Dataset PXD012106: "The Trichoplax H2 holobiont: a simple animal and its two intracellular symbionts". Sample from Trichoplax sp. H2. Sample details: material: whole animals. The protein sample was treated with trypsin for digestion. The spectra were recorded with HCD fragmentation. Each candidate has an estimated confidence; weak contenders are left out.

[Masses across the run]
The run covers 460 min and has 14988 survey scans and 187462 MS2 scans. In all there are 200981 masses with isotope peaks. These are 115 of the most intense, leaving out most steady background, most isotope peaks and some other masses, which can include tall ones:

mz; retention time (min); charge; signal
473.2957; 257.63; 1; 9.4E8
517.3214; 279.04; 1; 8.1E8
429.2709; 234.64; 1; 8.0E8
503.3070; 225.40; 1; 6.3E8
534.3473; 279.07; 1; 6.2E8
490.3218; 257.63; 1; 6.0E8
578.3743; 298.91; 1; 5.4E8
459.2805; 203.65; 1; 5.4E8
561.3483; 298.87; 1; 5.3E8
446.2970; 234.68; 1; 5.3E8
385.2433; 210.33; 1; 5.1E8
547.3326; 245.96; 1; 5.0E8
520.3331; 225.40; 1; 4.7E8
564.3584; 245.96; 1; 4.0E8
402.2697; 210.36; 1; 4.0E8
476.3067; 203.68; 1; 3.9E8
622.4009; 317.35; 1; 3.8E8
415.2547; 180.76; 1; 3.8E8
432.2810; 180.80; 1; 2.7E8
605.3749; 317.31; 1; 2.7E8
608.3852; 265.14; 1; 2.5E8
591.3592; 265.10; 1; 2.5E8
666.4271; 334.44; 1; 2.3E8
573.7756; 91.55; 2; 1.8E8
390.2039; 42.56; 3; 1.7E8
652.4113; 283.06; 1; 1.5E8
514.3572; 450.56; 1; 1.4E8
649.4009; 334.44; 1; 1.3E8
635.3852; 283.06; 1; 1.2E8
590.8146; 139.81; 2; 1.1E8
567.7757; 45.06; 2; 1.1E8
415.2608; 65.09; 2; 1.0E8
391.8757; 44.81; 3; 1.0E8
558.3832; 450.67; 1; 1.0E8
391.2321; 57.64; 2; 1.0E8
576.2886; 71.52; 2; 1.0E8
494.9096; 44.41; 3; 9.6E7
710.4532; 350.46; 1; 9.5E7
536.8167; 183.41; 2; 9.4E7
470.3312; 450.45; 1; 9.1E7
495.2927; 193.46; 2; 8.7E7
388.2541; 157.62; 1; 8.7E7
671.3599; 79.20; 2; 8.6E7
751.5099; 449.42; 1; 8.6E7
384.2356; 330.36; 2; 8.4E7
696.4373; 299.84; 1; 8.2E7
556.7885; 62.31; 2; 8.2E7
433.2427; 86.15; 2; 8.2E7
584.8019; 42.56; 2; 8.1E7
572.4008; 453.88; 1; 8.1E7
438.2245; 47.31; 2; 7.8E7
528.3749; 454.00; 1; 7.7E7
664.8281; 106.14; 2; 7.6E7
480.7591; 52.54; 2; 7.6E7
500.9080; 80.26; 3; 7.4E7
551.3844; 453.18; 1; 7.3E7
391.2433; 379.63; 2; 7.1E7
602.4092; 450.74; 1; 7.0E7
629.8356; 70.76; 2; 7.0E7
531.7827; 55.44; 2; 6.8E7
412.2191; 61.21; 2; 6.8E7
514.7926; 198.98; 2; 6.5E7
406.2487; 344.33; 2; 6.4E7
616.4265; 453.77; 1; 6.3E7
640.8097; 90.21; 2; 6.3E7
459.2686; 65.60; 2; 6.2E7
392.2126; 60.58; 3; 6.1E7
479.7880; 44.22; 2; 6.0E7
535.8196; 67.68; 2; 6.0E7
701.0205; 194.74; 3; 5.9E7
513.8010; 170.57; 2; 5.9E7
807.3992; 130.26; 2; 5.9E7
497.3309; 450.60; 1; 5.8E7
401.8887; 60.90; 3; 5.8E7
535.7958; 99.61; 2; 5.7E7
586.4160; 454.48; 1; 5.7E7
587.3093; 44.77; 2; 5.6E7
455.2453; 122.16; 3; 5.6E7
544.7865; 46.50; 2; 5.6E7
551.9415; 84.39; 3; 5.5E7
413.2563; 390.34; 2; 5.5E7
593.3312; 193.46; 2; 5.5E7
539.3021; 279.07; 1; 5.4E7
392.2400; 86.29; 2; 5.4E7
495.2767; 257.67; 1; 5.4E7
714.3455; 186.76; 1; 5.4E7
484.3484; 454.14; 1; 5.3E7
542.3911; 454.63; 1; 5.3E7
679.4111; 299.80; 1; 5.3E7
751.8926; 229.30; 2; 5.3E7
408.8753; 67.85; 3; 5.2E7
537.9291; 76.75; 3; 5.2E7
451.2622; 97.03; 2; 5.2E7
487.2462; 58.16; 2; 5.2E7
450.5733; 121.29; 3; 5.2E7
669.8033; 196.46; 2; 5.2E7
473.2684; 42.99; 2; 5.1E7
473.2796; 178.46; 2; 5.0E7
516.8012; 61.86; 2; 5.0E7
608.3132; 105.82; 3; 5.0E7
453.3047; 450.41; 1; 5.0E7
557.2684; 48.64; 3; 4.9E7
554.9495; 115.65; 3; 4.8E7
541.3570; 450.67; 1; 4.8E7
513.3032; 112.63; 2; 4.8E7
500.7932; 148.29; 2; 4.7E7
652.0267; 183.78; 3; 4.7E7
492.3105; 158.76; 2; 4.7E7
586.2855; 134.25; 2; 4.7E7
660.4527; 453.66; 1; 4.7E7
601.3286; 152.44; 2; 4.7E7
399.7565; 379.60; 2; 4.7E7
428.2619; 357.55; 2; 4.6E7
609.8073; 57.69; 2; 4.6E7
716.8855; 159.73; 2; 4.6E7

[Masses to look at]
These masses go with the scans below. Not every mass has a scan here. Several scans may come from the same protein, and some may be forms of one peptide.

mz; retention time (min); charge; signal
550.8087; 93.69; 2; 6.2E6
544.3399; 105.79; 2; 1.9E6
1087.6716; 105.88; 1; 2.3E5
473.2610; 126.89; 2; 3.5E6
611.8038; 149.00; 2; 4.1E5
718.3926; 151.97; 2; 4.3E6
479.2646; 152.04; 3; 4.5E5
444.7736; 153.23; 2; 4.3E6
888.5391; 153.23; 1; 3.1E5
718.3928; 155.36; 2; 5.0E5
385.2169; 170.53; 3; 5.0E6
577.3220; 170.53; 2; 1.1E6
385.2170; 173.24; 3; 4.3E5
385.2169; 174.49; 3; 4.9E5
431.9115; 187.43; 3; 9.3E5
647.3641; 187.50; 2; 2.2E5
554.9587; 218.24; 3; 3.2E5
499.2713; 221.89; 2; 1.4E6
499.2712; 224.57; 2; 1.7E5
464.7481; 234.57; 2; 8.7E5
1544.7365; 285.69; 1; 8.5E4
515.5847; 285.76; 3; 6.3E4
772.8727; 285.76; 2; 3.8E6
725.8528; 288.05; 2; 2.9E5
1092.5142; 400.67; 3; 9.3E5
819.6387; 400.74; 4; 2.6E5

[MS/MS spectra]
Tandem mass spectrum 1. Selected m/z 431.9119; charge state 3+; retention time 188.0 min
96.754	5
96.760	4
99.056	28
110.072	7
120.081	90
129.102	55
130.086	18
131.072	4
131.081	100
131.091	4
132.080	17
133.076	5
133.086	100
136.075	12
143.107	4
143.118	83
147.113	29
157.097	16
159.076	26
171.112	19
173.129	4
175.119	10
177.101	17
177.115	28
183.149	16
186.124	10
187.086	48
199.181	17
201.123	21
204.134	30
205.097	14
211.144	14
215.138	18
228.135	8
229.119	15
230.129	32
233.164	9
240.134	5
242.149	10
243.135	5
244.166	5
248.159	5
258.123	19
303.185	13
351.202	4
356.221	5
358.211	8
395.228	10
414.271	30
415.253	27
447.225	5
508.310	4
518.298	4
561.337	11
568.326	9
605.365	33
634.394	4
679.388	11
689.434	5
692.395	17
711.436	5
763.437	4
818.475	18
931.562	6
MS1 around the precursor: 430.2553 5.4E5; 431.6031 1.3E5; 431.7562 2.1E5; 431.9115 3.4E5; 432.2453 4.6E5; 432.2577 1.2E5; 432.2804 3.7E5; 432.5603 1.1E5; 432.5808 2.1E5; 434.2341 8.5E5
Best match: SAGFLEKFPLGK
Match probability: 99%
Lower-ranked matches: -
Protein: Elongation factor 1-gamma (TRIADDRAFT_63207, B3RJK0, Trichoplax adhaerens)
Peak assignments: {"a2": 131.081, "Imm-F": 120.081, "y1-H2O": 129.102, "y4": 414.271, "y2": 204.134, "y1": 147.113, "b2": 159.076, "y7": 818.475, "y1-NH3": 130.086, "y5": 561.337, "y2-H2O": 186.124, "y10++": 568.326, "FPL internal": 358.211, "y8": 931.562, "GFLE internal": 447.225, "y6": 689.434, "FLEK internal": 518.298, "y1-NH3 13C": 131.091}

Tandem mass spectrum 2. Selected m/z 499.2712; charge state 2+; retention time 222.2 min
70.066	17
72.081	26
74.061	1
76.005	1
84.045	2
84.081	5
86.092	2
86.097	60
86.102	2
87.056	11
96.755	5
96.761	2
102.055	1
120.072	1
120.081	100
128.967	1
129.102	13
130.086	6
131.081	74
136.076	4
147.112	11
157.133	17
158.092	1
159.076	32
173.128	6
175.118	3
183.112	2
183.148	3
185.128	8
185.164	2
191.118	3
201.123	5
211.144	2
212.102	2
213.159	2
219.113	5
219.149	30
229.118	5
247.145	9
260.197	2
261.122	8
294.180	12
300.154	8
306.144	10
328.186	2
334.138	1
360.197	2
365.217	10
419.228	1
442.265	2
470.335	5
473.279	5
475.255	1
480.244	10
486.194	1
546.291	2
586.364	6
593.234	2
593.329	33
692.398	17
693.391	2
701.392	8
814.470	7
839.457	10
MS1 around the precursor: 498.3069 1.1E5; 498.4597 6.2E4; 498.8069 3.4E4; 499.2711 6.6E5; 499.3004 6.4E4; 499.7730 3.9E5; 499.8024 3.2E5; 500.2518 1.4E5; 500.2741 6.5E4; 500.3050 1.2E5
Best match: SAFVLDAFK
Match probability: 99%
Lower-ranked matches: -
Protein: Elongation factor 1-gamma (TRIADDRAFT_63207, B3RJK0, Trichoplax adhaerens)
Peak assignments: {"Imm-F": 120.081, "a2": 131.081, "Imm-L/I": 86.097, "y5": 593.329, "b2": 159.076, "FV-CO internal": 219.149, "Imm-V": 72.081, "y6": 692.398, "y1-H2O": 129.102, "y2": 294.180, "y1": 147.112, "b3": 306.144, "y3": 365.217, "y4": 480.244, "y7": 839.457, "FV internal": 247.145, "LDA internal": 300.154, "y1-NH3": 130.086, "LD internal": 229.118, "Imm-K-NH3": 84.081, "LD-CO internal": 201.123, "AF internal": 219.113, "AF-CO internal": 191.118, "VLD internal": 328.186, "VL-CO internal": 185.164, "VL internal": 213.159, "FVLD internal": 475.255, "DAF internal": 334.138}
Likely co-fragmented peptide: AIIDILANR [z=2] - y1 175.118, b2 185.128, y3 360.197, y4 473.279, y5 586.364, y6 701.392, y7 814.470

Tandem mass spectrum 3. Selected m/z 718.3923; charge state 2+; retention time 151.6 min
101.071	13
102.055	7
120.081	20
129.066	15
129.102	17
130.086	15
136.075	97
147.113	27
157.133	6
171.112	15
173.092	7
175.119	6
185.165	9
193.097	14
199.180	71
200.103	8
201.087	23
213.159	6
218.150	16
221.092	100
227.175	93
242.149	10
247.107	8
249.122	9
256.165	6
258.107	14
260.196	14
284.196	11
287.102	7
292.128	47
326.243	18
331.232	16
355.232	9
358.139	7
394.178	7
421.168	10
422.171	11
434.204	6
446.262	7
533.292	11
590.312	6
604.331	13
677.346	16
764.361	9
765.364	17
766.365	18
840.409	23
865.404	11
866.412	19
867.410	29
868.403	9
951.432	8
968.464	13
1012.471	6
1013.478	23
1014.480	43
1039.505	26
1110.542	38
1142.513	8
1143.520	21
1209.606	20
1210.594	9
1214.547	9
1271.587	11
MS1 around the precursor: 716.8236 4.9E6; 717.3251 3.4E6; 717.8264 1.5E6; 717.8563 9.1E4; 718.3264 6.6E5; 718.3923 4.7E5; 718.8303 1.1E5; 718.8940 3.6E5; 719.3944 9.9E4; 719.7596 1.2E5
Best match: ILVAAQYSNTDIK
Match probability: 99%
Lower-ranked matches: -
Protein: Elongation factor 1-gamma (TRIADDRAFT_63207, B3RJK0, Trichoplax adhaerens)
Peak assignments: {"Imm-Y": 136.075, "b2": 227.175, "a2": 199.180, "y10": 1110.542, "y1": 147.113, "y9": 1039.505, "y7": 840.409, "y11": 1209.606, "b3": 326.243, "y1-H2O": 129.102, "y6": 677.346, "y1-NH3": 130.086, "y2": 260.196, "Imm-Q": 101.071, "y8": 968.464, "LVA internal": 284.196, "VAA internal": 242.149, "LVAA internal": 355.232, "y8-NH3": 951.432, "AAQY internal": 434.204, "y5": 590.312}
Likely co-fragmented peptide: YGAEFTC[Carbamidomethyl]ASDLAK [z=2] - y2 218.150, b2 221.092, b3 292.128, y3 331.232, y4 446.262, y5 533.292, y6 604.331, y7 764.361, y8 865.404, y9 1012.471

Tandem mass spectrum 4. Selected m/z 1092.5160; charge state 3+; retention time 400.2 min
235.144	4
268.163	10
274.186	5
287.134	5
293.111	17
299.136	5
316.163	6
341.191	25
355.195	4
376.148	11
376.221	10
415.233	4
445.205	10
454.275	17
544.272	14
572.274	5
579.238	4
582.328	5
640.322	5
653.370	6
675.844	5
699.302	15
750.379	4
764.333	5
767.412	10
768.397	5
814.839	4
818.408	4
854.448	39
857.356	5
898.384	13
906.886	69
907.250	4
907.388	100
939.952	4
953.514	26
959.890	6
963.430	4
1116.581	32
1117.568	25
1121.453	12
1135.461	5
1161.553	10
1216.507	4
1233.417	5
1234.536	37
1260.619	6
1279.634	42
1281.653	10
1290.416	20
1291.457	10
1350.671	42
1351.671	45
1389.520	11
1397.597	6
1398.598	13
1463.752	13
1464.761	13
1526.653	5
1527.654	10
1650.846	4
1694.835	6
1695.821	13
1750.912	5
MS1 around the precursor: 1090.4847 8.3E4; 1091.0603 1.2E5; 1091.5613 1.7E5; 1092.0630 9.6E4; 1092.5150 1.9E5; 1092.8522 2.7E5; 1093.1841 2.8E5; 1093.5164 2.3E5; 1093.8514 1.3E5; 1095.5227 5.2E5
Best match: VPAFEGSDGTC[Carbamidomethyl]IYETNAIAYYVSNAQLHGK
Match probability: 98%
Lower-ranked matches: -
Protein: Elongation factor 1-gamma (TRIADDRAFT_63207, B3RJK0, Trichoplax adhaerens)
Peak assignments: {"y12 13C": 1351.671, "y12": 1350.671, "y11": 1279.634, "y8": 854.448, "b12": 1234.536, "y10": 1116.581, "y9": 953.514, "y3": 341.191, "y4": 454.275, "YE internal": 293.111, "b5": 544.272, "y13 13C": 1464.761, "y13": 1463.752, "b11": 1121.453, "b3": 268.163, "y7": 767.412, "PAFE internal": 445.205, "y6": 653.370, "PAF internal": 316.163, "b13": 1397.597, "TNA internal": 287.134, "y12++": 675.844, "y5": 582.328, "y11++": 640.322, "b14": 1526.653, "b4": 415.233, "y7-NH3": 750.379}

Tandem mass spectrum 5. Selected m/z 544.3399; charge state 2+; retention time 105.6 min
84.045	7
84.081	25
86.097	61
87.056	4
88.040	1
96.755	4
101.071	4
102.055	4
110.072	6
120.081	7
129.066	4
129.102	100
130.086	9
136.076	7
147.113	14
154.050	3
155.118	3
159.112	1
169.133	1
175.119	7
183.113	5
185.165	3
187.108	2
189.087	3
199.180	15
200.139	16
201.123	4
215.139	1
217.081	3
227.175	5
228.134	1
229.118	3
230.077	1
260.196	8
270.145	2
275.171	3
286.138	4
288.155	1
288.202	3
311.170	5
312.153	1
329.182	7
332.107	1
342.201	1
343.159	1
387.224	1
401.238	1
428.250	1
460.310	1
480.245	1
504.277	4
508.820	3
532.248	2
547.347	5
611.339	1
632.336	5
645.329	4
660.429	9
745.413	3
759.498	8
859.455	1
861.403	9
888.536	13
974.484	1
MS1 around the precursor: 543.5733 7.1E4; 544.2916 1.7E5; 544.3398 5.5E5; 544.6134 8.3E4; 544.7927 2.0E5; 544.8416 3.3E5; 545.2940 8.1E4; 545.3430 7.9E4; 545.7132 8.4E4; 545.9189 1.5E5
Best match: AKEVISSILK
Match probability: 99%
Lower-ranked matches: -
Protein: Elongation factor 1-gamma (TRIADDRAFT_63207, B3RJK0, Trichoplax adhaerens)
Peak assignments: {"y1-H2O": 129.102, "Imm-L/I": 86.097, "Imm-K-NH3": 84.081, "b2": 200.139, "y1": 147.113, "y8": 888.536, "y1-NH3": 130.086, "y6": 660.429, "y2": 260.196, "y7": 759.498, "Imm-E-H2O": 84.045, "b3": 329.182, "y5": 547.347, "b2-NH3": 183.113, "b3-H2O": 311.170, "Imm-E": 102.055, "y9++": 508.820, "ISS-H2O internal": 270.145, "b4": 428.250, "y4": 460.310, "EVI internal": 342.201, "b3-NH3": 312.153, "ISSI internal": 401.238, "b6-NH3": 611.339, "ISS internal": 288.155, "VISS internal": 387.224}

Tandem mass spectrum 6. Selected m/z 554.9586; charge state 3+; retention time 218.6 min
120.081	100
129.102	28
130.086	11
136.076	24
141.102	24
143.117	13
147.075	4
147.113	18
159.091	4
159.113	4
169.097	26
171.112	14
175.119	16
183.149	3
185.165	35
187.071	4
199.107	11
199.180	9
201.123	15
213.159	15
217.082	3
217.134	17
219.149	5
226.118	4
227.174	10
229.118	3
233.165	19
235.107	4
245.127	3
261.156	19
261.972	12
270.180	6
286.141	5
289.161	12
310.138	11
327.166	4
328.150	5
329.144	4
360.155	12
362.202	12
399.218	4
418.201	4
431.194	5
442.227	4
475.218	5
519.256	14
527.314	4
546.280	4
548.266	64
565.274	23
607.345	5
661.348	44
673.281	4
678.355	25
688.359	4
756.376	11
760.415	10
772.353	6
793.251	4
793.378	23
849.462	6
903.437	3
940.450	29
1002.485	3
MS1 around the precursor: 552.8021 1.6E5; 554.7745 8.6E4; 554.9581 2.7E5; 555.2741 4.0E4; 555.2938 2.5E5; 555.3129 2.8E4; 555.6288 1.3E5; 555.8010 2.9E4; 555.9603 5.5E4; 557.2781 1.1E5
Best match: VISEPTEFVLGETNK
Match probability: 99%
Lower-ranked matches: -
Protein: Elongation factor 1-gamma (TRIADDRAFT_63207, B3RJK0, Trichoplax adhaerens)
Peak assignments: {"Imm-F": 120.081, "y5": 548.266, "y6": 661.348, "a2": 185.165, "y1-H2O": 129.102, "y2": 261.156, "y1": 147.113, "b2": 213.159, "y3": 362.202, "y1-NH3": 130.086, "EPT-H2O internal": 310.138, "b7": 756.376, "y7": 760.415, "VLG internal": 270.180, "EPT internal": 328.150, "PTEF internal": 475.218, "b8": 903.437}
Likely co-fragmented peptide: APFDLFENR [z=2] - b2 169.097, y1 175.119, y2 289.161, y3 418.201, b4 431.194, y4 565.274, y5 678.355, y6 793.378, y7 940.450

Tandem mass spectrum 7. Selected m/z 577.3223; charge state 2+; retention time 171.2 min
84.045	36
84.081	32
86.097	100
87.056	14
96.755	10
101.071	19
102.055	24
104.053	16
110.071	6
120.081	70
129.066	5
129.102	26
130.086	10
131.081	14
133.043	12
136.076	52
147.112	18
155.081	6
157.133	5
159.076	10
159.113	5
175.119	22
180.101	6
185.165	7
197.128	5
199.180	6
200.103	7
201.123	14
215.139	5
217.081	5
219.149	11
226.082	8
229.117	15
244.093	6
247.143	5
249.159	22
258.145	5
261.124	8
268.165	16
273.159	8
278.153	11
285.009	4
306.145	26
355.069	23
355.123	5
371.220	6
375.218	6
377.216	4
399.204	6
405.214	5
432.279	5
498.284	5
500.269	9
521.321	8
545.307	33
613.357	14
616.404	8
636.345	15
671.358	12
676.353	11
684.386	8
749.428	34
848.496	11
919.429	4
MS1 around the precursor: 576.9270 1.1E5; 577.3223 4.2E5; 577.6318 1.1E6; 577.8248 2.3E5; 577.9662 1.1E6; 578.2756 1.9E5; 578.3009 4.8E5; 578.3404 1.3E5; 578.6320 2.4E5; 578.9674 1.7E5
Against scan 2, the neutral mass is about 156.10 Da heavier. Shared peaks include that scan's b2 and b3. Moved by the same mass: scan 2's y3 to 521.321 (y4 here), y4 to 636.345 (y5 here), y5 to 749.428 (y6 here), y6 to 848.496 (y7 here).
Best match: SAFVLDAFKR
Match probability: 99%
Lower-ranked matches: -
Protein: Elongation factor 1-gamma (TRIADDRAFT_63207, B3RJK0, Trichoplax adhaerens)
Peak assignments: {"Imm-L/I": 86.097, "Imm-F": 120.081, "y6": 749.428, "Imm-K-NH3": 84.081, "b3": 306.145, "y1": 175.119, "y5": 636.345, "a2": 131.081, "y7": 848.496, "a3": 278.153, "b2": 159.076, "y4": 521.321, "y6++": 375.218, "y8++": 498.284, "b4": 405.214, "a4": 377.216}
Likely co-fragmented peptide: KEIEIAQNEMPGLMK [z=3] - y1 147.112, b2 258.145, b4 500.269, y5 545.307, b5 613.357, y6 676.353, b6 684.386

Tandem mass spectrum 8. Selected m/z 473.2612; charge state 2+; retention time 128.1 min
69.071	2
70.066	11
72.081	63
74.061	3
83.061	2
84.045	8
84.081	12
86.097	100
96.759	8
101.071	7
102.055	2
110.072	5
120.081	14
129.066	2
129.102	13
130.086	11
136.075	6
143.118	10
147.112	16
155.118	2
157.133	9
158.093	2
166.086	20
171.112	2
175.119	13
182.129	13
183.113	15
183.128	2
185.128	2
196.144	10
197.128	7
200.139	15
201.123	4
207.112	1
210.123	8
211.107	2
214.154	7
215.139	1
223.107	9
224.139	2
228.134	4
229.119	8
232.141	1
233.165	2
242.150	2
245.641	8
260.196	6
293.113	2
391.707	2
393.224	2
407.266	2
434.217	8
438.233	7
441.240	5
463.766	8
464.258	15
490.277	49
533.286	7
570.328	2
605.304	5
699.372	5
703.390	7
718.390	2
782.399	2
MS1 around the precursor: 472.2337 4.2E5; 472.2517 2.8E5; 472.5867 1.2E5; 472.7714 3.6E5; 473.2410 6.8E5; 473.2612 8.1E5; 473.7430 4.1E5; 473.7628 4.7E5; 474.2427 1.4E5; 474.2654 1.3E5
Best match: QVLDPAFR
Match probability: 99%
Lower-ranked matches: -
Protein: Elongation factor 1-gamma (TRIADDRAFT_63207, B3RJK0, Trichoplax adhaerens)
Peak assignments: {"Imm-L/I": 86.097, "Imm-V": 72.081, "y4": 490.277, "a2": 200.139, "p-H2O++": 464.258, "Imm-F": 120.081, "y1": 175.119, "Imm-P": 70.066, "b2-H2O": 210.123, "y4++": 245.641, "Imm-Q-NH3": 84.045, "LD internal": 229.119, "b4-H2O": 438.233, "a1": 101.071, "y5": 605.304, "b2": 228.134, "LD-CO internal": 201.123, "y3": 393.224, "y6": 718.390, "y1-NH3": 158.093, "b2-NH3": 211.107}

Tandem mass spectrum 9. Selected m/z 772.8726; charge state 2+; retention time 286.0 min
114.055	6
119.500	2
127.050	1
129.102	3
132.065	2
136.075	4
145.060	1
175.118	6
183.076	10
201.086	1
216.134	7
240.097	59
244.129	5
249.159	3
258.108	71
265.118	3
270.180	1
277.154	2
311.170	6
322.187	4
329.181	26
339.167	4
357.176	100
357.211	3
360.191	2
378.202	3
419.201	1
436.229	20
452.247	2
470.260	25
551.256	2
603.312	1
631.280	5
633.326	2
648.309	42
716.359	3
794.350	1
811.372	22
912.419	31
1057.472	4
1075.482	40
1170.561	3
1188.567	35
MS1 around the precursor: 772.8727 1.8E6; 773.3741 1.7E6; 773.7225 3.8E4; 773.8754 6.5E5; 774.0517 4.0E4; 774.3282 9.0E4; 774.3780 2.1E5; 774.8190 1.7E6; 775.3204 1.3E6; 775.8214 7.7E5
Best match: [Acetyl]-ASGVLYTYPDNFR
Match probability: 99%
Lower-ranked matches: -
Protein: Elongation factor 1-gamma (TRIADDRAFT_63207, B3RJK0, Trichoplax adhaerens)
Peak assignments: {"b4": 357.176, "b3": 258.108, "b3-H2O": 240.097, "y5": 648.309, "y8": 1075.482, "y9": 1188.567, "y7": 912.419, "a4": 329.181, "b5": 470.260, "y6": 811.372, "y3": 436.229, "b2-H2O": 183.076, "b1": 114.055, "y1": 175.118, "y5-NH3": 631.280, "SGV internal": 244.129, "b4-H2O": 339.167, "Imm-Y": 136.075, "y8-H2O": 1057.472, "y2": 322.187, "LY-CO internal": 249.159, "SGVL internal": 357.211, "y9-H2O": 1170.561, "YT internal": 265.118, "LYT internal": 378.202, "b6": 633.326, "b5-H2O": 452.247, "LY internal": 277.154, "y4": 551.256, "LYT-H2O internal": 360.191, "GVL internal": 270.180, "b2": 201.086, "y3-NH3": 419.201, "SG-H2O internal": 127.050, "y6-NH3": 794.350, "SG internal": 145.060}

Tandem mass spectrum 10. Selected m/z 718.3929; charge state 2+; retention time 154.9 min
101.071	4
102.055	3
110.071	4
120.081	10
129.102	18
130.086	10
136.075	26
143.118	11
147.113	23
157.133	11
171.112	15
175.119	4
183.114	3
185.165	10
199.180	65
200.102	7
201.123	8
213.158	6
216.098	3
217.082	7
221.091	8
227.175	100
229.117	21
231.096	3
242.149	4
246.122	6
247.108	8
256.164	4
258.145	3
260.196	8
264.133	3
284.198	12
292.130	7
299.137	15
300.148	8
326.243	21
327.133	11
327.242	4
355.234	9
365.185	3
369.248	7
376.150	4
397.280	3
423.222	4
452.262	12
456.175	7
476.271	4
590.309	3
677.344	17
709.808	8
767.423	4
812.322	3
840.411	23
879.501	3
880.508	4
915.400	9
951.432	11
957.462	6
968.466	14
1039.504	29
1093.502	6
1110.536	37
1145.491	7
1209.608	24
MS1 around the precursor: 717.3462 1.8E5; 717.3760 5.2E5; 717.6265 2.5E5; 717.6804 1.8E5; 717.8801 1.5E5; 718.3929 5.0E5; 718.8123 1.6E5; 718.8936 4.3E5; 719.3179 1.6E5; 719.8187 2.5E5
The same precursor as scan 3, but 3 min later. The peaks in common include scan 3's y2, y5, y6, y7, y8, y9, y10 and y11.
Best match: ILVAAQYSNTDIK
Match probability: 99%
Lower-ranked matches: -
Protein: Elongation factor 1-gamma (TRIADDRAFT_63207, B3RJK0, Trichoplax adhaerens)
Peak assignments: {"b2": 227.175, "a2": 199.180, "y10": 1110.536, "y9": 1039.504, "Imm-Y": 136.075, "y11": 1209.608, "y1": 147.113, "y7": 840.411, "DI internal": 229.117, "b3": 326.243, "y1-H2O": 129.102, "y6": 677.344, "VA internal": 171.112, "y8": 968.466, "LVA internal": 284.198, "y8-NH3": 951.432, "VA-CO internal": 143.118, "LV-CO internal": 185.165, "y1-NH3": 130.086, "LVAA internal": 355.234, "y2": 260.196, "DI-CO internal": 201.123, "QY internal": 292.130, "AQ internal": 200.102, "TD internal": 217.082, "LV internal": 213.158, "VAA internal": 242.149, "Imm-Q": 101.071, "y4": 476.271, "b4": 397.280, "NT internal": 216.098, "y5": 590.309, "QY-CO internal": 264.133}

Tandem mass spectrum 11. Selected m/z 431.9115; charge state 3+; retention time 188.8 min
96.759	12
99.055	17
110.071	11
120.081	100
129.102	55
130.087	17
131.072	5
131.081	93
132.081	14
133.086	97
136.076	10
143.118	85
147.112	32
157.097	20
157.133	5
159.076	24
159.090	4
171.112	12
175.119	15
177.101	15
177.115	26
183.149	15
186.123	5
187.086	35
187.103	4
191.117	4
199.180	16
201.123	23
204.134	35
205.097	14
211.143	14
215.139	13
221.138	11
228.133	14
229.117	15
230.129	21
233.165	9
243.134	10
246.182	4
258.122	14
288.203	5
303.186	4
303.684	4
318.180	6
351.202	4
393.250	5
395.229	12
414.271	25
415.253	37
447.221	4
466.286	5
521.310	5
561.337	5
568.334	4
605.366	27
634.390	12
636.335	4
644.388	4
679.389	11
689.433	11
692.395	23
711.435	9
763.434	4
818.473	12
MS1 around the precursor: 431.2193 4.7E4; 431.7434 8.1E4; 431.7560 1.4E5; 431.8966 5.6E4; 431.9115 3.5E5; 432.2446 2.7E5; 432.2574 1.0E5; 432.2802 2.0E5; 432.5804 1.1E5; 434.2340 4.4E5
Same precursor as scan 1. Shared peaks include that scan's b2, y1, y2, y4, y5, y6, y7 and y10++.
Best match: SAGFLEKFPLGK
Match probability: 99%
Lower-ranked matches: -
Protein: Elongation factor 1-gamma (TRIADDRAFT_63207, B3RJK0, Trichoplax adhaerens)
Peak assignments: {"Imm-F": 120.081, "a2": 131.081, "y1-H2O": 129.102, "y2": 204.134, "y1": 147.112, "y4": 414.271, "b2": 159.076, "y1-NH3": 130.087, "y7": 818.473, "y6": 689.433, "GFL internal": 318.180, "y2-H2O": 186.123, "y8++": 466.286, "y5": 561.337, "GFLE internal": 447.221, "y10++": 568.334}

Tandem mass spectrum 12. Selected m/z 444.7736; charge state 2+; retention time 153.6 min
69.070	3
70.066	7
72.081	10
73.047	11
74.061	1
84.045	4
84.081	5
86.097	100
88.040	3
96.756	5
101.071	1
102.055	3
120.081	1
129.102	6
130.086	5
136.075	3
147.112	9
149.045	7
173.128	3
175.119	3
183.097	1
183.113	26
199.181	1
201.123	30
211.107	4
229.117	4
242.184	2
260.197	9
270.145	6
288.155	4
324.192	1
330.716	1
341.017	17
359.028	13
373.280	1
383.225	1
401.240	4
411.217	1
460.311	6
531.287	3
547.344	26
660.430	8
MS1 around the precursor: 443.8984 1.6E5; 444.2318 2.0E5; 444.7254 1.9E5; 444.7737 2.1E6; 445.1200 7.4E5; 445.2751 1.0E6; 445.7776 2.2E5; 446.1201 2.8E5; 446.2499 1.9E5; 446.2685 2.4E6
Relative to scan 5, the neutral mass is about 199.13 Da lighter. Recurring here: that scan's y1, y2, y4, y5 and y6. Moved by the same mass: that scan's b4 to 229.117 (b2 here).
Best match: EVISSILK
Match probability: 99%
Lower-ranked matches: -
Protein: Elongation factor 1-gamma (TRIADDRAFT_63207, B3RJK0, Trichoplax adhaerens)
Peak assignments: {"Imm-L/I": 86.097, "a2": 201.123, "y5": 547.344, "Imm-V": 72.081, "y1": 147.112, "y2": 260.197, "y6": 660.430, "y1-H2O": 129.102, "ISS-H2O internal": 270.145, "y4": 460.311, "y1-NH3": 130.086, "Imm-K-NH3": 84.081, "b2": 229.117, "b2-H2O": 211.107, "ISS internal": 288.155, "ISSI internal": 401.240, "Imm-E-H2O": 84.045, "a1": 102.055, "y2-H2O": 242.184, "b3-H2O": 324.192, "y3": 373.280, "y6++": 330.716}

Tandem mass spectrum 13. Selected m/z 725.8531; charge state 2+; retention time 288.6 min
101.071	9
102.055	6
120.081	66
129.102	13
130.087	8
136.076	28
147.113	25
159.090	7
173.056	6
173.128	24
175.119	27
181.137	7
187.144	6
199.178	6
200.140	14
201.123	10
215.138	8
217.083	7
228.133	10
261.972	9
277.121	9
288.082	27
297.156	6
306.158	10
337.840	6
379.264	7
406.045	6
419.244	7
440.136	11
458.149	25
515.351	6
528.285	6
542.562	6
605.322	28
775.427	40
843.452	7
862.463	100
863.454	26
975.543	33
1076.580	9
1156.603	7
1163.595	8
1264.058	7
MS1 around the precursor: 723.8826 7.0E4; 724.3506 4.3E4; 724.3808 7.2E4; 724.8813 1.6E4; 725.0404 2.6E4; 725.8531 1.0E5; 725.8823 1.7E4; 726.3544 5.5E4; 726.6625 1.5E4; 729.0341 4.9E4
Best match: DGDSTISGIWIMR
Match probability: 99%
Lower-ranked matches: -
Protein: Elongation factor 1-gamma (TRIADDRAFT_63207, B3RJK0, Trichoplax adhaerens)
Peak assignments: {"y7": 862.463, "y6": 775.427, "y8": 975.543, "y4": 605.322, "y1": 175.119, "b3": 288.082, "b5-H2O": 458.149, "IS-CO internal": 173.128, "IS internal": 201.123, "y2": 306.158, "y9": 1076.580, "TI internal": 215.138, "Imm-W": 159.090, "y3": 419.244, "b2": 173.056, "TI-CO internal": 187.144}

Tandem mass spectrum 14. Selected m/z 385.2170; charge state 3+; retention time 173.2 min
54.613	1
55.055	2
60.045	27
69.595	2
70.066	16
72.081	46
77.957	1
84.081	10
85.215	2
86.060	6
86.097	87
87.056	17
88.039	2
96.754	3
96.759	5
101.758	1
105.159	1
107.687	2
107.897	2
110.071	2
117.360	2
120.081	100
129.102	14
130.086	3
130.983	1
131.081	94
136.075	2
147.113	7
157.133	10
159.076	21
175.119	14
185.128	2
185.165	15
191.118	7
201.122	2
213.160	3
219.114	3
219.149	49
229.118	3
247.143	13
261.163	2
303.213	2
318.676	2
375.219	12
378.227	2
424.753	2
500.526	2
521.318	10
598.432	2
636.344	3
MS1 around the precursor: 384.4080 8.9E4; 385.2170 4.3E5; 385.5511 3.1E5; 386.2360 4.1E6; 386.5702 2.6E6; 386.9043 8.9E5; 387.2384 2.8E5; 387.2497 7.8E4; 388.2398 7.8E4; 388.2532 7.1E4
Same neutral mass as scan 7, in a different charge state, but 2 min later. Shared peaks include scan 7's b2, y1, y4, y5 and y6++.
Best match: SAFVLDAFKR
Match probability: 99%
Lower-ranked matches: -
Protein: Elongation factor 1-gamma (TRIADDRAFT_63207, B3RJK0, Trichoplax adhaerens)
Peak assignments: {"Imm-F": 120.081, "a2": 131.081, "Imm-L/I": 86.097, "FV-CO internal": 219.149, "Imm-V": 72.081, "a1": 60.045, "b2": 159.076, "VL-CO internal": 185.165, "y1": 175.119, "FV internal": 247.143, "y6++": 375.219, "y4": 521.318, "Imm-K-NH3": 84.081, "AF-CO internal": 191.118, "y5": 636.344, "AF internal": 219.114, "VL internal": 213.160, "LD internal": 229.118, "LD-CO internal": 201.122, "y5++": 318.676, "Imm-D": 88.039, "y7++": 424.753, "y2": 303.213, "y4++": 261.163}

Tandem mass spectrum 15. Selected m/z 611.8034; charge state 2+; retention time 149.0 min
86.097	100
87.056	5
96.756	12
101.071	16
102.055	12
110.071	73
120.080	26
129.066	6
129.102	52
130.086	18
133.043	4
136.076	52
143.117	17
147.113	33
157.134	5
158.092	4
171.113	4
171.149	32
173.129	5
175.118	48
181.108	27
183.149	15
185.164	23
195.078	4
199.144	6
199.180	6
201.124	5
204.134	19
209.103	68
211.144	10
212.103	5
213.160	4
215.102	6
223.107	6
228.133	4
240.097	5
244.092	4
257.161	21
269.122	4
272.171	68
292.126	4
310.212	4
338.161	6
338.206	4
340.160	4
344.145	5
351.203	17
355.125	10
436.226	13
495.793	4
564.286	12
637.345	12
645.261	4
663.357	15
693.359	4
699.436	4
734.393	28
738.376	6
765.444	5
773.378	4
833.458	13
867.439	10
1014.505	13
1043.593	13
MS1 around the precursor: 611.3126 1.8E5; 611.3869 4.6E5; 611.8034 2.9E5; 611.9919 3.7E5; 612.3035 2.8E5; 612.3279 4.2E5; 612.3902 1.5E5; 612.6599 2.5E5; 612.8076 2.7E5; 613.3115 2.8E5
Best match: HAFGSVC[Carbamidomethyl]IFGK
Match probability: 99%
Lower-ranked matches: -
Protein: Elongation factor 1-gamma (TRIADDRAFT_63207, B3RJK0, Trichoplax adhaerens)
Peak assignments: {"Imm-L/I": 86.097, "Imm-H": 110.071, "b2": 209.103, "y1-H2O": 129.102, "y1": 147.113, "a2": 181.108, "Imm-F": 120.080, "y2": 204.134, "y1-NH3": 130.086, "y3": 351.203, "y9": 1014.505, "y8": 867.439, "b3-H2O": 338.161, "Imm-C(cam)": 133.043}
Likely co-fragmented peptide: QENYQKPLVAVQFNR [z=3] - y1 175.118, y4 564.286, y5 663.357, y6 734.393, y7 833.458, y9 1043.593

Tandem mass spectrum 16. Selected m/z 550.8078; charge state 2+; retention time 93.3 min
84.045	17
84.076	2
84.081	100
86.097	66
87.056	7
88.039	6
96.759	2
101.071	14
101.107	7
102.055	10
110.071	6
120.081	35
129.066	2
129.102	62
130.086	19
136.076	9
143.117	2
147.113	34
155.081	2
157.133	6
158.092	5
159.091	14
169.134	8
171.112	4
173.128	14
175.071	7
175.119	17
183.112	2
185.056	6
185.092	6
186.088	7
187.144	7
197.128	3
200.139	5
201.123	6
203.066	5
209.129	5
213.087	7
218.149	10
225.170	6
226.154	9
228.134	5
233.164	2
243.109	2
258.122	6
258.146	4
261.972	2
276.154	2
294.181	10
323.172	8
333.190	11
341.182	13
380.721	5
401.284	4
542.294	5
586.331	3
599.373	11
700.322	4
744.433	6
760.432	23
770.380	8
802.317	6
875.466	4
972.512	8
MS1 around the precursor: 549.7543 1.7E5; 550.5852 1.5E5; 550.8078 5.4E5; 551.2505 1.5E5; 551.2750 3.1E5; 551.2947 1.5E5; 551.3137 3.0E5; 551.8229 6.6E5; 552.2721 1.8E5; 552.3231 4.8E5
Best match: KPDPFANLAK
Match probability: 99%
Lower-ranked matches: -
Protein: Elongation factor 1-gamma (TRIADDRAFT_63207, B3RJK0, Trichoplax adhaerens)
Peak assignments: {"Imm-K-NH3": 84.081, "Imm-L/I": 86.097, "y1-H2O": 129.102, "Imm-F": 120.081, "y1": 147.113, "y7": 760.432, "y1-NH3": 130.086, "b3": 341.182, "y2": 218.149, "b2": 226.154, "b3-H2O": 323.172, "y9": 972.512, "b7": 770.380, "a1": 101.107, "Imm-N": 87.056, "y2-NH3": 201.123, "Imm-D": 88.039, "p-NH3++": 542.294, "y2-H2O": 200.139, "b2-NH3": 209.129, "y7++": 380.721, "y8": 875.466}

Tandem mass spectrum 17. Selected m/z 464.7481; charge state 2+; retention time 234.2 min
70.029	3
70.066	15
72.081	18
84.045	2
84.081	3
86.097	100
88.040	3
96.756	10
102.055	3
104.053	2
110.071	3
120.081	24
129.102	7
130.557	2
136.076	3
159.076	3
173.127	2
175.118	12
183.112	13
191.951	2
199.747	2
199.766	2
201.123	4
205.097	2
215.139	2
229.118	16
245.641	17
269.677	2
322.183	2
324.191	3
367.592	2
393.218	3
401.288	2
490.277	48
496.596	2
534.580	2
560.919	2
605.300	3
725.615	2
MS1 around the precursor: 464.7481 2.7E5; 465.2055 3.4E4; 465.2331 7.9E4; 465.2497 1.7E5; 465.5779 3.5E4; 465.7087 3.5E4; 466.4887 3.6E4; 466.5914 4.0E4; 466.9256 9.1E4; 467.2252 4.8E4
Compared with scan 8, this peptide measures about 17.03 Da lighter. Shared peaks include that scan's y1, y3, y4, y4++ and y5.
Best match: [Gln->pyro-Glu]-QVLDPAFR
Match probability: 98%
Lower-ranked matches: -
Protein: Elongation factor 1-gamma (TRIADDRAFT_63207, B3RJK0, Trichoplax adhaerens)
Peak assignments: {"Imm-L/I": 86.097, "y4": 490.277, "Imm-F": 120.081, "Imm-V": 72.081, "y4++": 245.641, "LD internal": 229.118, "Imm-P": 70.066, "a2": 183.112, "y1": 175.118, "LD-CO internal": 201.123, "Imm-D": 88.040, "b3": 324.191, "y5": 605.300, "y3": 393.218, "y2": 322.183, "a1": 84.045}

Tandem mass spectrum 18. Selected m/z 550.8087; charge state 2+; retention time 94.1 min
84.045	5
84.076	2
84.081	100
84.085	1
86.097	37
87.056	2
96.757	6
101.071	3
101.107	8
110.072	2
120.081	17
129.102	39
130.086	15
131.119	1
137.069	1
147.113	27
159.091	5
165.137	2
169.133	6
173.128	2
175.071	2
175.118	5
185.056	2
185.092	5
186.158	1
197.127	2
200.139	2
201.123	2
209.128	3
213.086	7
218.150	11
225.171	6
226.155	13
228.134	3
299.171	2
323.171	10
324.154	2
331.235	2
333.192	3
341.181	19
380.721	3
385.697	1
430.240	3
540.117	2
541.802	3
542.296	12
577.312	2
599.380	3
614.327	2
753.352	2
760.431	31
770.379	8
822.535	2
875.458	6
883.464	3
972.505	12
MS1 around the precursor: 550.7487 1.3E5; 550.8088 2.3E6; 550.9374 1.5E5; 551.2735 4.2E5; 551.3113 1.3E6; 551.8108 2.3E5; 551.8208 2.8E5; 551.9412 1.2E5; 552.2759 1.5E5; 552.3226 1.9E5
The same precursor as scan 16. The peaks in common include scan 16's b3, b7, y1, y2, y7, y7++, y8 and y9.
Best match: KPDPFANLAK
Match probability: 99%
Lower-ranked matches: -
Protein: Elongation factor 1-gamma (TRIADDRAFT_63207, B3RJK0, Trichoplax adhaerens)
Peak assignments: {"Imm-K-NH3": 84.081, "y1-H2O": 129.102, "Imm-L/I": 86.097, "y7": 760.431, "y1": 147.113, "b3": 341.181, "Imm-F": 120.081, "y1-NH3": 130.086, "b2": 226.155, "y9": 972.505, "p-NH3++": 542.296, "y2": 218.150, "b3-H2O": 323.171, "a1": 101.107, "b7": 770.379, "PD internal": 213.086, "y8": 875.458, "PD-CO internal": 185.092, "b2-NH3": 209.128, "p-H2O++": 541.802, "b8": 883.464, "y7++": 380.721, "NL internal": 228.134, "Imm-N": 87.056, "y2-H2O": 200.139, "b3-NH3": 324.154, "PFANLA internal": 614.327, "y2-NH3": 201.123, "b7-NH3": 753.352, "y3": 331.235, "ANL internal": 299.171, "b7++": 385.697}

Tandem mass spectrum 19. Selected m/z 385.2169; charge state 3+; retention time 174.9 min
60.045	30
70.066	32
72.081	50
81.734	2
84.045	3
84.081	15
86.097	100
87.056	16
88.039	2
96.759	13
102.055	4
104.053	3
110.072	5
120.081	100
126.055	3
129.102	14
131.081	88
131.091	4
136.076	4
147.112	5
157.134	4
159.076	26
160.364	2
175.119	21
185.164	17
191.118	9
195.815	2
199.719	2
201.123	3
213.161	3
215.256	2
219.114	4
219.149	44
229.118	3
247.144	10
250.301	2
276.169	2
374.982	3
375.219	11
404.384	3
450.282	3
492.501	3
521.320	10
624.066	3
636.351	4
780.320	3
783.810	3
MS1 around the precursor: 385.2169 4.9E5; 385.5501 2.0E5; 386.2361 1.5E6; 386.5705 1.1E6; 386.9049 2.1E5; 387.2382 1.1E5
The same precursor as scan 14, but 2 min later. The peaks in common include scan 14's b2, y1, y4, y5 and y6++.
Best match: SAFVLDAFKR
Match probability: 99%
Lower-ranked matches: -
Protein: Elongation factor 1-gamma (TRIADDRAFT_63207, B3RJK0, Trichoplax adhaerens)
Peak assignments: {"Imm-F": 120.081, "Imm-L/I": 86.097, "a2": 131.081, "Imm-V": 72.081, "FV-CO internal": 219.149, "a1": 60.045, "b2": 159.076, "y1": 175.119, "VL-CO internal": 185.164, "Imm-K-NH3": 84.081, "y6++": 375.219, "y4": 521.320, "FV internal": 247.144, "AF-CO internal": 191.118, "AF internal": 219.114, "y5": 636.351, "LD internal": 229.118, "VL internal": 213.161, "y3": 450.282, "LD-CO internal": 201.123, "FK internal": 276.169, "Imm-D": 88.039}

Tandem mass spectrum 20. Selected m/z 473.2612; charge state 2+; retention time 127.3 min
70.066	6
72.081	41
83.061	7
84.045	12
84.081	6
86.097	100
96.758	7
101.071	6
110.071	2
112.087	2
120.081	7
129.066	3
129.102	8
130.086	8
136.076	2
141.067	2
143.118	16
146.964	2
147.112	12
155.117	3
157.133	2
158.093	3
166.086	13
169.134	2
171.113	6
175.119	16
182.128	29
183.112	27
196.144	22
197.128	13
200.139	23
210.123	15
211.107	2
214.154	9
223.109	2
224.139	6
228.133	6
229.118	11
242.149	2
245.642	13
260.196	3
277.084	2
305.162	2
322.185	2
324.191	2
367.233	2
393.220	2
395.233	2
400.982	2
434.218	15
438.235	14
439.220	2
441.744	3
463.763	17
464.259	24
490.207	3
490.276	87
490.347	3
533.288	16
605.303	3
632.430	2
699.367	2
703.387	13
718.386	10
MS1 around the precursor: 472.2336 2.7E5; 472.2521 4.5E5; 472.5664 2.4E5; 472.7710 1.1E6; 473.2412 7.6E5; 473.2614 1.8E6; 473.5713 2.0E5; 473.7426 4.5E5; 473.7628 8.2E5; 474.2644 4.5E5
The same precursor as scan 8. Recurring here: scan 8's b2, y1, y3, y4, y4++, y5 and y6.
Best match: QVLDPAFR
Match probability: 99%
Lower-ranked matches: -
Protein: Elongation factor 1-gamma (TRIADDRAFT_63207, B3RJK0, Trichoplax adhaerens)
Peak assignments: {"Imm-L/I": 86.097, "y4": 490.276, "Imm-V": 72.081, "p-H2O++": 464.259, "a2": 200.139, "y1": 175.119, "b2-H2O": 210.123, "b4-H2O": 438.235, "y4++": 245.642, "Imm-Q-NH3": 84.045, "LD internal": 229.118, "y6": 718.386, "Imm-F": 120.081, "b2": 228.133, "Imm-P": 70.066, "a1": 101.071, "y5": 605.303, "y1-NH3": 158.093, "b2-NH3": 211.107, "Imm-R-NH3": 112.087, "y2": 322.185, "y3": 393.220, "b4-NH3": 439.220, "y2-NH3": 305.162, "b3-NH3": 324.191}

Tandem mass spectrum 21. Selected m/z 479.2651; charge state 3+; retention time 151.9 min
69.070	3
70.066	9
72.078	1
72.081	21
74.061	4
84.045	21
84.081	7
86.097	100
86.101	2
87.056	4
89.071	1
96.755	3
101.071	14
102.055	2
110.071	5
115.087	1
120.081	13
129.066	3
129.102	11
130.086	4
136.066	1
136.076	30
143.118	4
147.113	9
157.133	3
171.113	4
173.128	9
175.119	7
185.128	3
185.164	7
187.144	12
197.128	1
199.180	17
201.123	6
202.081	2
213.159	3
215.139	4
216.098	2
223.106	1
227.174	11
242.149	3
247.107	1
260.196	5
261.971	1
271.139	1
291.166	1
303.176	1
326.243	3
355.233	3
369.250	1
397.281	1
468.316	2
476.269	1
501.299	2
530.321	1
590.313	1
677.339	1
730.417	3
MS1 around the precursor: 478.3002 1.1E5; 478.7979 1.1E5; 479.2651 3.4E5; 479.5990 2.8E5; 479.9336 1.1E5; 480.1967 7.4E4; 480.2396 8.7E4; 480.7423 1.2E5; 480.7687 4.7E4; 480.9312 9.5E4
Same neutral mass as scan 10, in a different charge state, but 3 min earlier. The peaks in common include scan 10's b2, b3, b4, y1, y2, y4, y5 and y6.
Best match: ILVAAQYSNTDIK
Match probability: 99%
Lower-ranked matches: -
Protein: Elongation factor 1-gamma (TRIADDRAFT_63207, B3RJK0, Trichoplax adhaerens)
Peak assignments: {"Imm-L/I": 86.097, "Imm-Y": 136.076, "Imm-V": 72.081, "Imm-Q-NH3": 84.045, "a2": 199.180, "Imm-Q": 101.071, "b2": 227.174, "y1-H2O": 129.102, "y1": 147.113, "Imm-K-NH3": 84.081, "LV-CO internal": 185.164, "y2": 260.196, "VA internal": 171.113, "y1++": 74.061, "y1-NH3": 130.086, "Imm-N": 87.056, "VA-CO internal": 143.118, "LV internal": 213.159, "LVAA internal": 355.233, "b3": 326.243, "VAA internal": 242.149, "SN internal": 202.081, "b5": 468.316, "NT internal": 216.098, "AAQ internal": 271.139, "y5": 590.313, "b4": 397.281, "y4": 476.269, "y6": 677.339}

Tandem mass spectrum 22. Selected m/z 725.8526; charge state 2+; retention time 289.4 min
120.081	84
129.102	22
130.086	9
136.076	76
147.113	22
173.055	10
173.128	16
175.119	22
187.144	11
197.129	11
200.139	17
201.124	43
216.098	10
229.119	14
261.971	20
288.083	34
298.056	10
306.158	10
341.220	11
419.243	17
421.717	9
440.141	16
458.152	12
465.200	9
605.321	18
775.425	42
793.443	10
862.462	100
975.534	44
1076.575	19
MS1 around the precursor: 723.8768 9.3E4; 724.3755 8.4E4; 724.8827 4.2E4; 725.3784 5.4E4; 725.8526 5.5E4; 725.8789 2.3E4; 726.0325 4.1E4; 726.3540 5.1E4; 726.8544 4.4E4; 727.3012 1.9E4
The same precursor as scan 13. The peaks in common include that scan's y1, y2, y3, y4, y6, y7, y8 and y9.
Best match: DGDSTISGIWIMR
Match probability: 99%
Lower-ranked matches: -
Protein: Elongation factor 1-gamma (TRIADDRAFT_63207, B3RJK0, Trichoplax adhaerens)
Peak assignments: {"y7": 862.462, "y8": 975.534, "IS internal": 201.124, "y6": 775.425, "b3": 288.083, "y1": 175.119, "y9": 1076.575, "y4": 605.321, "y3": 419.243, "IS-CO internal": 173.128, "b5-H2O": 458.152, "y2": 306.158, "b2": 173.055}

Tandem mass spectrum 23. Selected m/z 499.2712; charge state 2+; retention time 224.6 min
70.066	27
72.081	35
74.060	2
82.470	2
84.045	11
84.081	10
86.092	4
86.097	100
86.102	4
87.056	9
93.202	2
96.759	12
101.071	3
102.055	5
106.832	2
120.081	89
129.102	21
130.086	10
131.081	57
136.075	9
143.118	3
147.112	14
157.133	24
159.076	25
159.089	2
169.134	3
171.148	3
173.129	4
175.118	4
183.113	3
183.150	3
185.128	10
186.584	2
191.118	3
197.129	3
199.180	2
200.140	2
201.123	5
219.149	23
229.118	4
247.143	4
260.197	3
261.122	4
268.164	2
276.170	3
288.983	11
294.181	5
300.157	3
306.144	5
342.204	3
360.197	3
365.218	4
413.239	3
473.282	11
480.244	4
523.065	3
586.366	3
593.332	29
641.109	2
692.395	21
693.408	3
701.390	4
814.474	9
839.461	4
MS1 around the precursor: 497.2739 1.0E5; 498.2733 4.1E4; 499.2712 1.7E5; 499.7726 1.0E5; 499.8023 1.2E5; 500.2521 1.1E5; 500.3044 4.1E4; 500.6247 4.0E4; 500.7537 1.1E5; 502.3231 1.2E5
Same precursor as scan 2, but 2 min later. The peaks in common include scan 2's b3, y1, y2, y3, y4, y5, y6 and y7.
Best match: SAFVLDAFK
Match probability: 99%
Lower-ranked matches: -
Protein: Elongation factor 1-gamma (TRIADDRAFT_63207, B3RJK0, Trichoplax adhaerens)
Peak assignments: {"Imm-L/I": 86.097, "Imm-F": 120.081, "a2": 131.081, "Imm-V": 72.081, "y5": 593.332, "b2": 159.076, "FV-CO internal": 219.149, "y1-H2O": 129.102, "y6": 692.395, "y1": 147.112, "y1-NH3": 130.086, "Imm-K-NH3": 84.081, "b3": 306.144, "y2": 294.181, "LD-CO internal": 201.123, "LD internal": 229.118, "y7": 839.461, "y4": 480.244, "FV internal": 247.143, "y3": 365.218, "LDA internal": 300.157, "y2-H2O": 276.170}

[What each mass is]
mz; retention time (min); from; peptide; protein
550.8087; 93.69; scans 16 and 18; KPDPFANLAK; Elongation factor 1-gamma (B3RJK0)
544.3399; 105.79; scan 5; AKEVISSILK; Elongation factor 1-gamma (B3RJK0)
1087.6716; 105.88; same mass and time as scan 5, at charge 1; AKEVISSILK; Elongation factor 1-gamma (B3RJK0)
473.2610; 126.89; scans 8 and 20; QVLDPAFR; Elongation factor 1-gamma (B3RJK0)
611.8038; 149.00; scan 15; HAFGSVC[Carbamidomethyl]IFGK; Elongation factor 1-gamma (B3RJK0)
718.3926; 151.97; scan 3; ILVAAQYSNTDIK; Elongation factor 1-gamma (B3RJK0)
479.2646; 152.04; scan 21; ILVAAQYSNTDIK; Elongation factor 1-gamma (B3RJK0)
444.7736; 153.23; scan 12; EVISSILK; Elongation factor 1-gamma (B3RJK0)
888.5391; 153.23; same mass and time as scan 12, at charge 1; EVISSILK; Elongation factor 1-gamma (B3RJK0)
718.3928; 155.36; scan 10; ILVAAQYSNTDIK; Elongation factor 1-gamma (B3RJK0)
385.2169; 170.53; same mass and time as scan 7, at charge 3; SAFVLDAFKR; Elongation factor 1-gamma (B3RJK0)
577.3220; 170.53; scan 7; SAFVLDAFKR; Elongation factor 1-gamma (B3RJK0)
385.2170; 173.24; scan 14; SAFVLDAFKR; Elongation factor 1-gamma (B3RJK0)
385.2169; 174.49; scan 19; SAFVLDAFKR; Elongation factor 1-gamma (B3RJK0)
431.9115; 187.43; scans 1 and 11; SAGFLEKFPLGK; Elongation factor 1-gamma (B3RJK0)
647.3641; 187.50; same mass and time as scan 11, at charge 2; SAGFLEKFPLGK; Elongation factor 1-gamma (B3RJK0)
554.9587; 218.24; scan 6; VISEPTEFVLGETNK; Elongation factor 1-gamma (B3RJK0)
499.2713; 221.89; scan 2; SAFVLDAFK; Elongation factor 1-gamma (B3RJK0)
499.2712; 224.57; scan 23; SAFVLDAFK; Elongation factor 1-gamma (B3RJK0)
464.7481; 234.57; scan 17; [Gln->pyro-Glu]-QVLDPAFR; Elongation factor 1-gamma (B3RJK0)
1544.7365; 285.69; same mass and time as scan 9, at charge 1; [Acetyl]-ASGVLYTYPDNFR; Elongation factor 1-gamma (B3RJK0)
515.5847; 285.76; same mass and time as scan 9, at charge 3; [Acetyl]-ASGVLYTYPDNFR; Elongation factor 1-gamma (B3RJK0)
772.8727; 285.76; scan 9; [Acetyl]-ASGVLYTYPDNFR; Elongation factor 1-gamma (B3RJK0)
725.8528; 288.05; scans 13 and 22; DGDSTISGIWIMR; Elongation factor 1-gamma (B3RJK0)
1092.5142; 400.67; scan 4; VPAFEGSDGTC[Carbamidomethyl]IYETNAIAYYVSNAQLHGK; Elongation factor 1-gamma (B3RJK0)
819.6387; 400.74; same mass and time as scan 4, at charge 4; VPAFEGSDGTC[Carbamidomethyl]IYETNAIAYYVSNAQLHGK; Elongation factor 1-gamma (B3RJK0)

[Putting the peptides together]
- Scans 1, 2, 3, 4, 5, 6, 7, 8, 9, 10, 11, 12, 13, 14, 15, 16, 17, 18, 19, 20, 21, 22 and 23: 13 peptides of Elongation factor 1-gamma (TRIADDRAFT_63207, B3RJK0, Trichoplax adhaerens). These scans cover residues 2-14, 18-87, 146-155, 189-196, 287-306 and 366-389 of its 446 residues.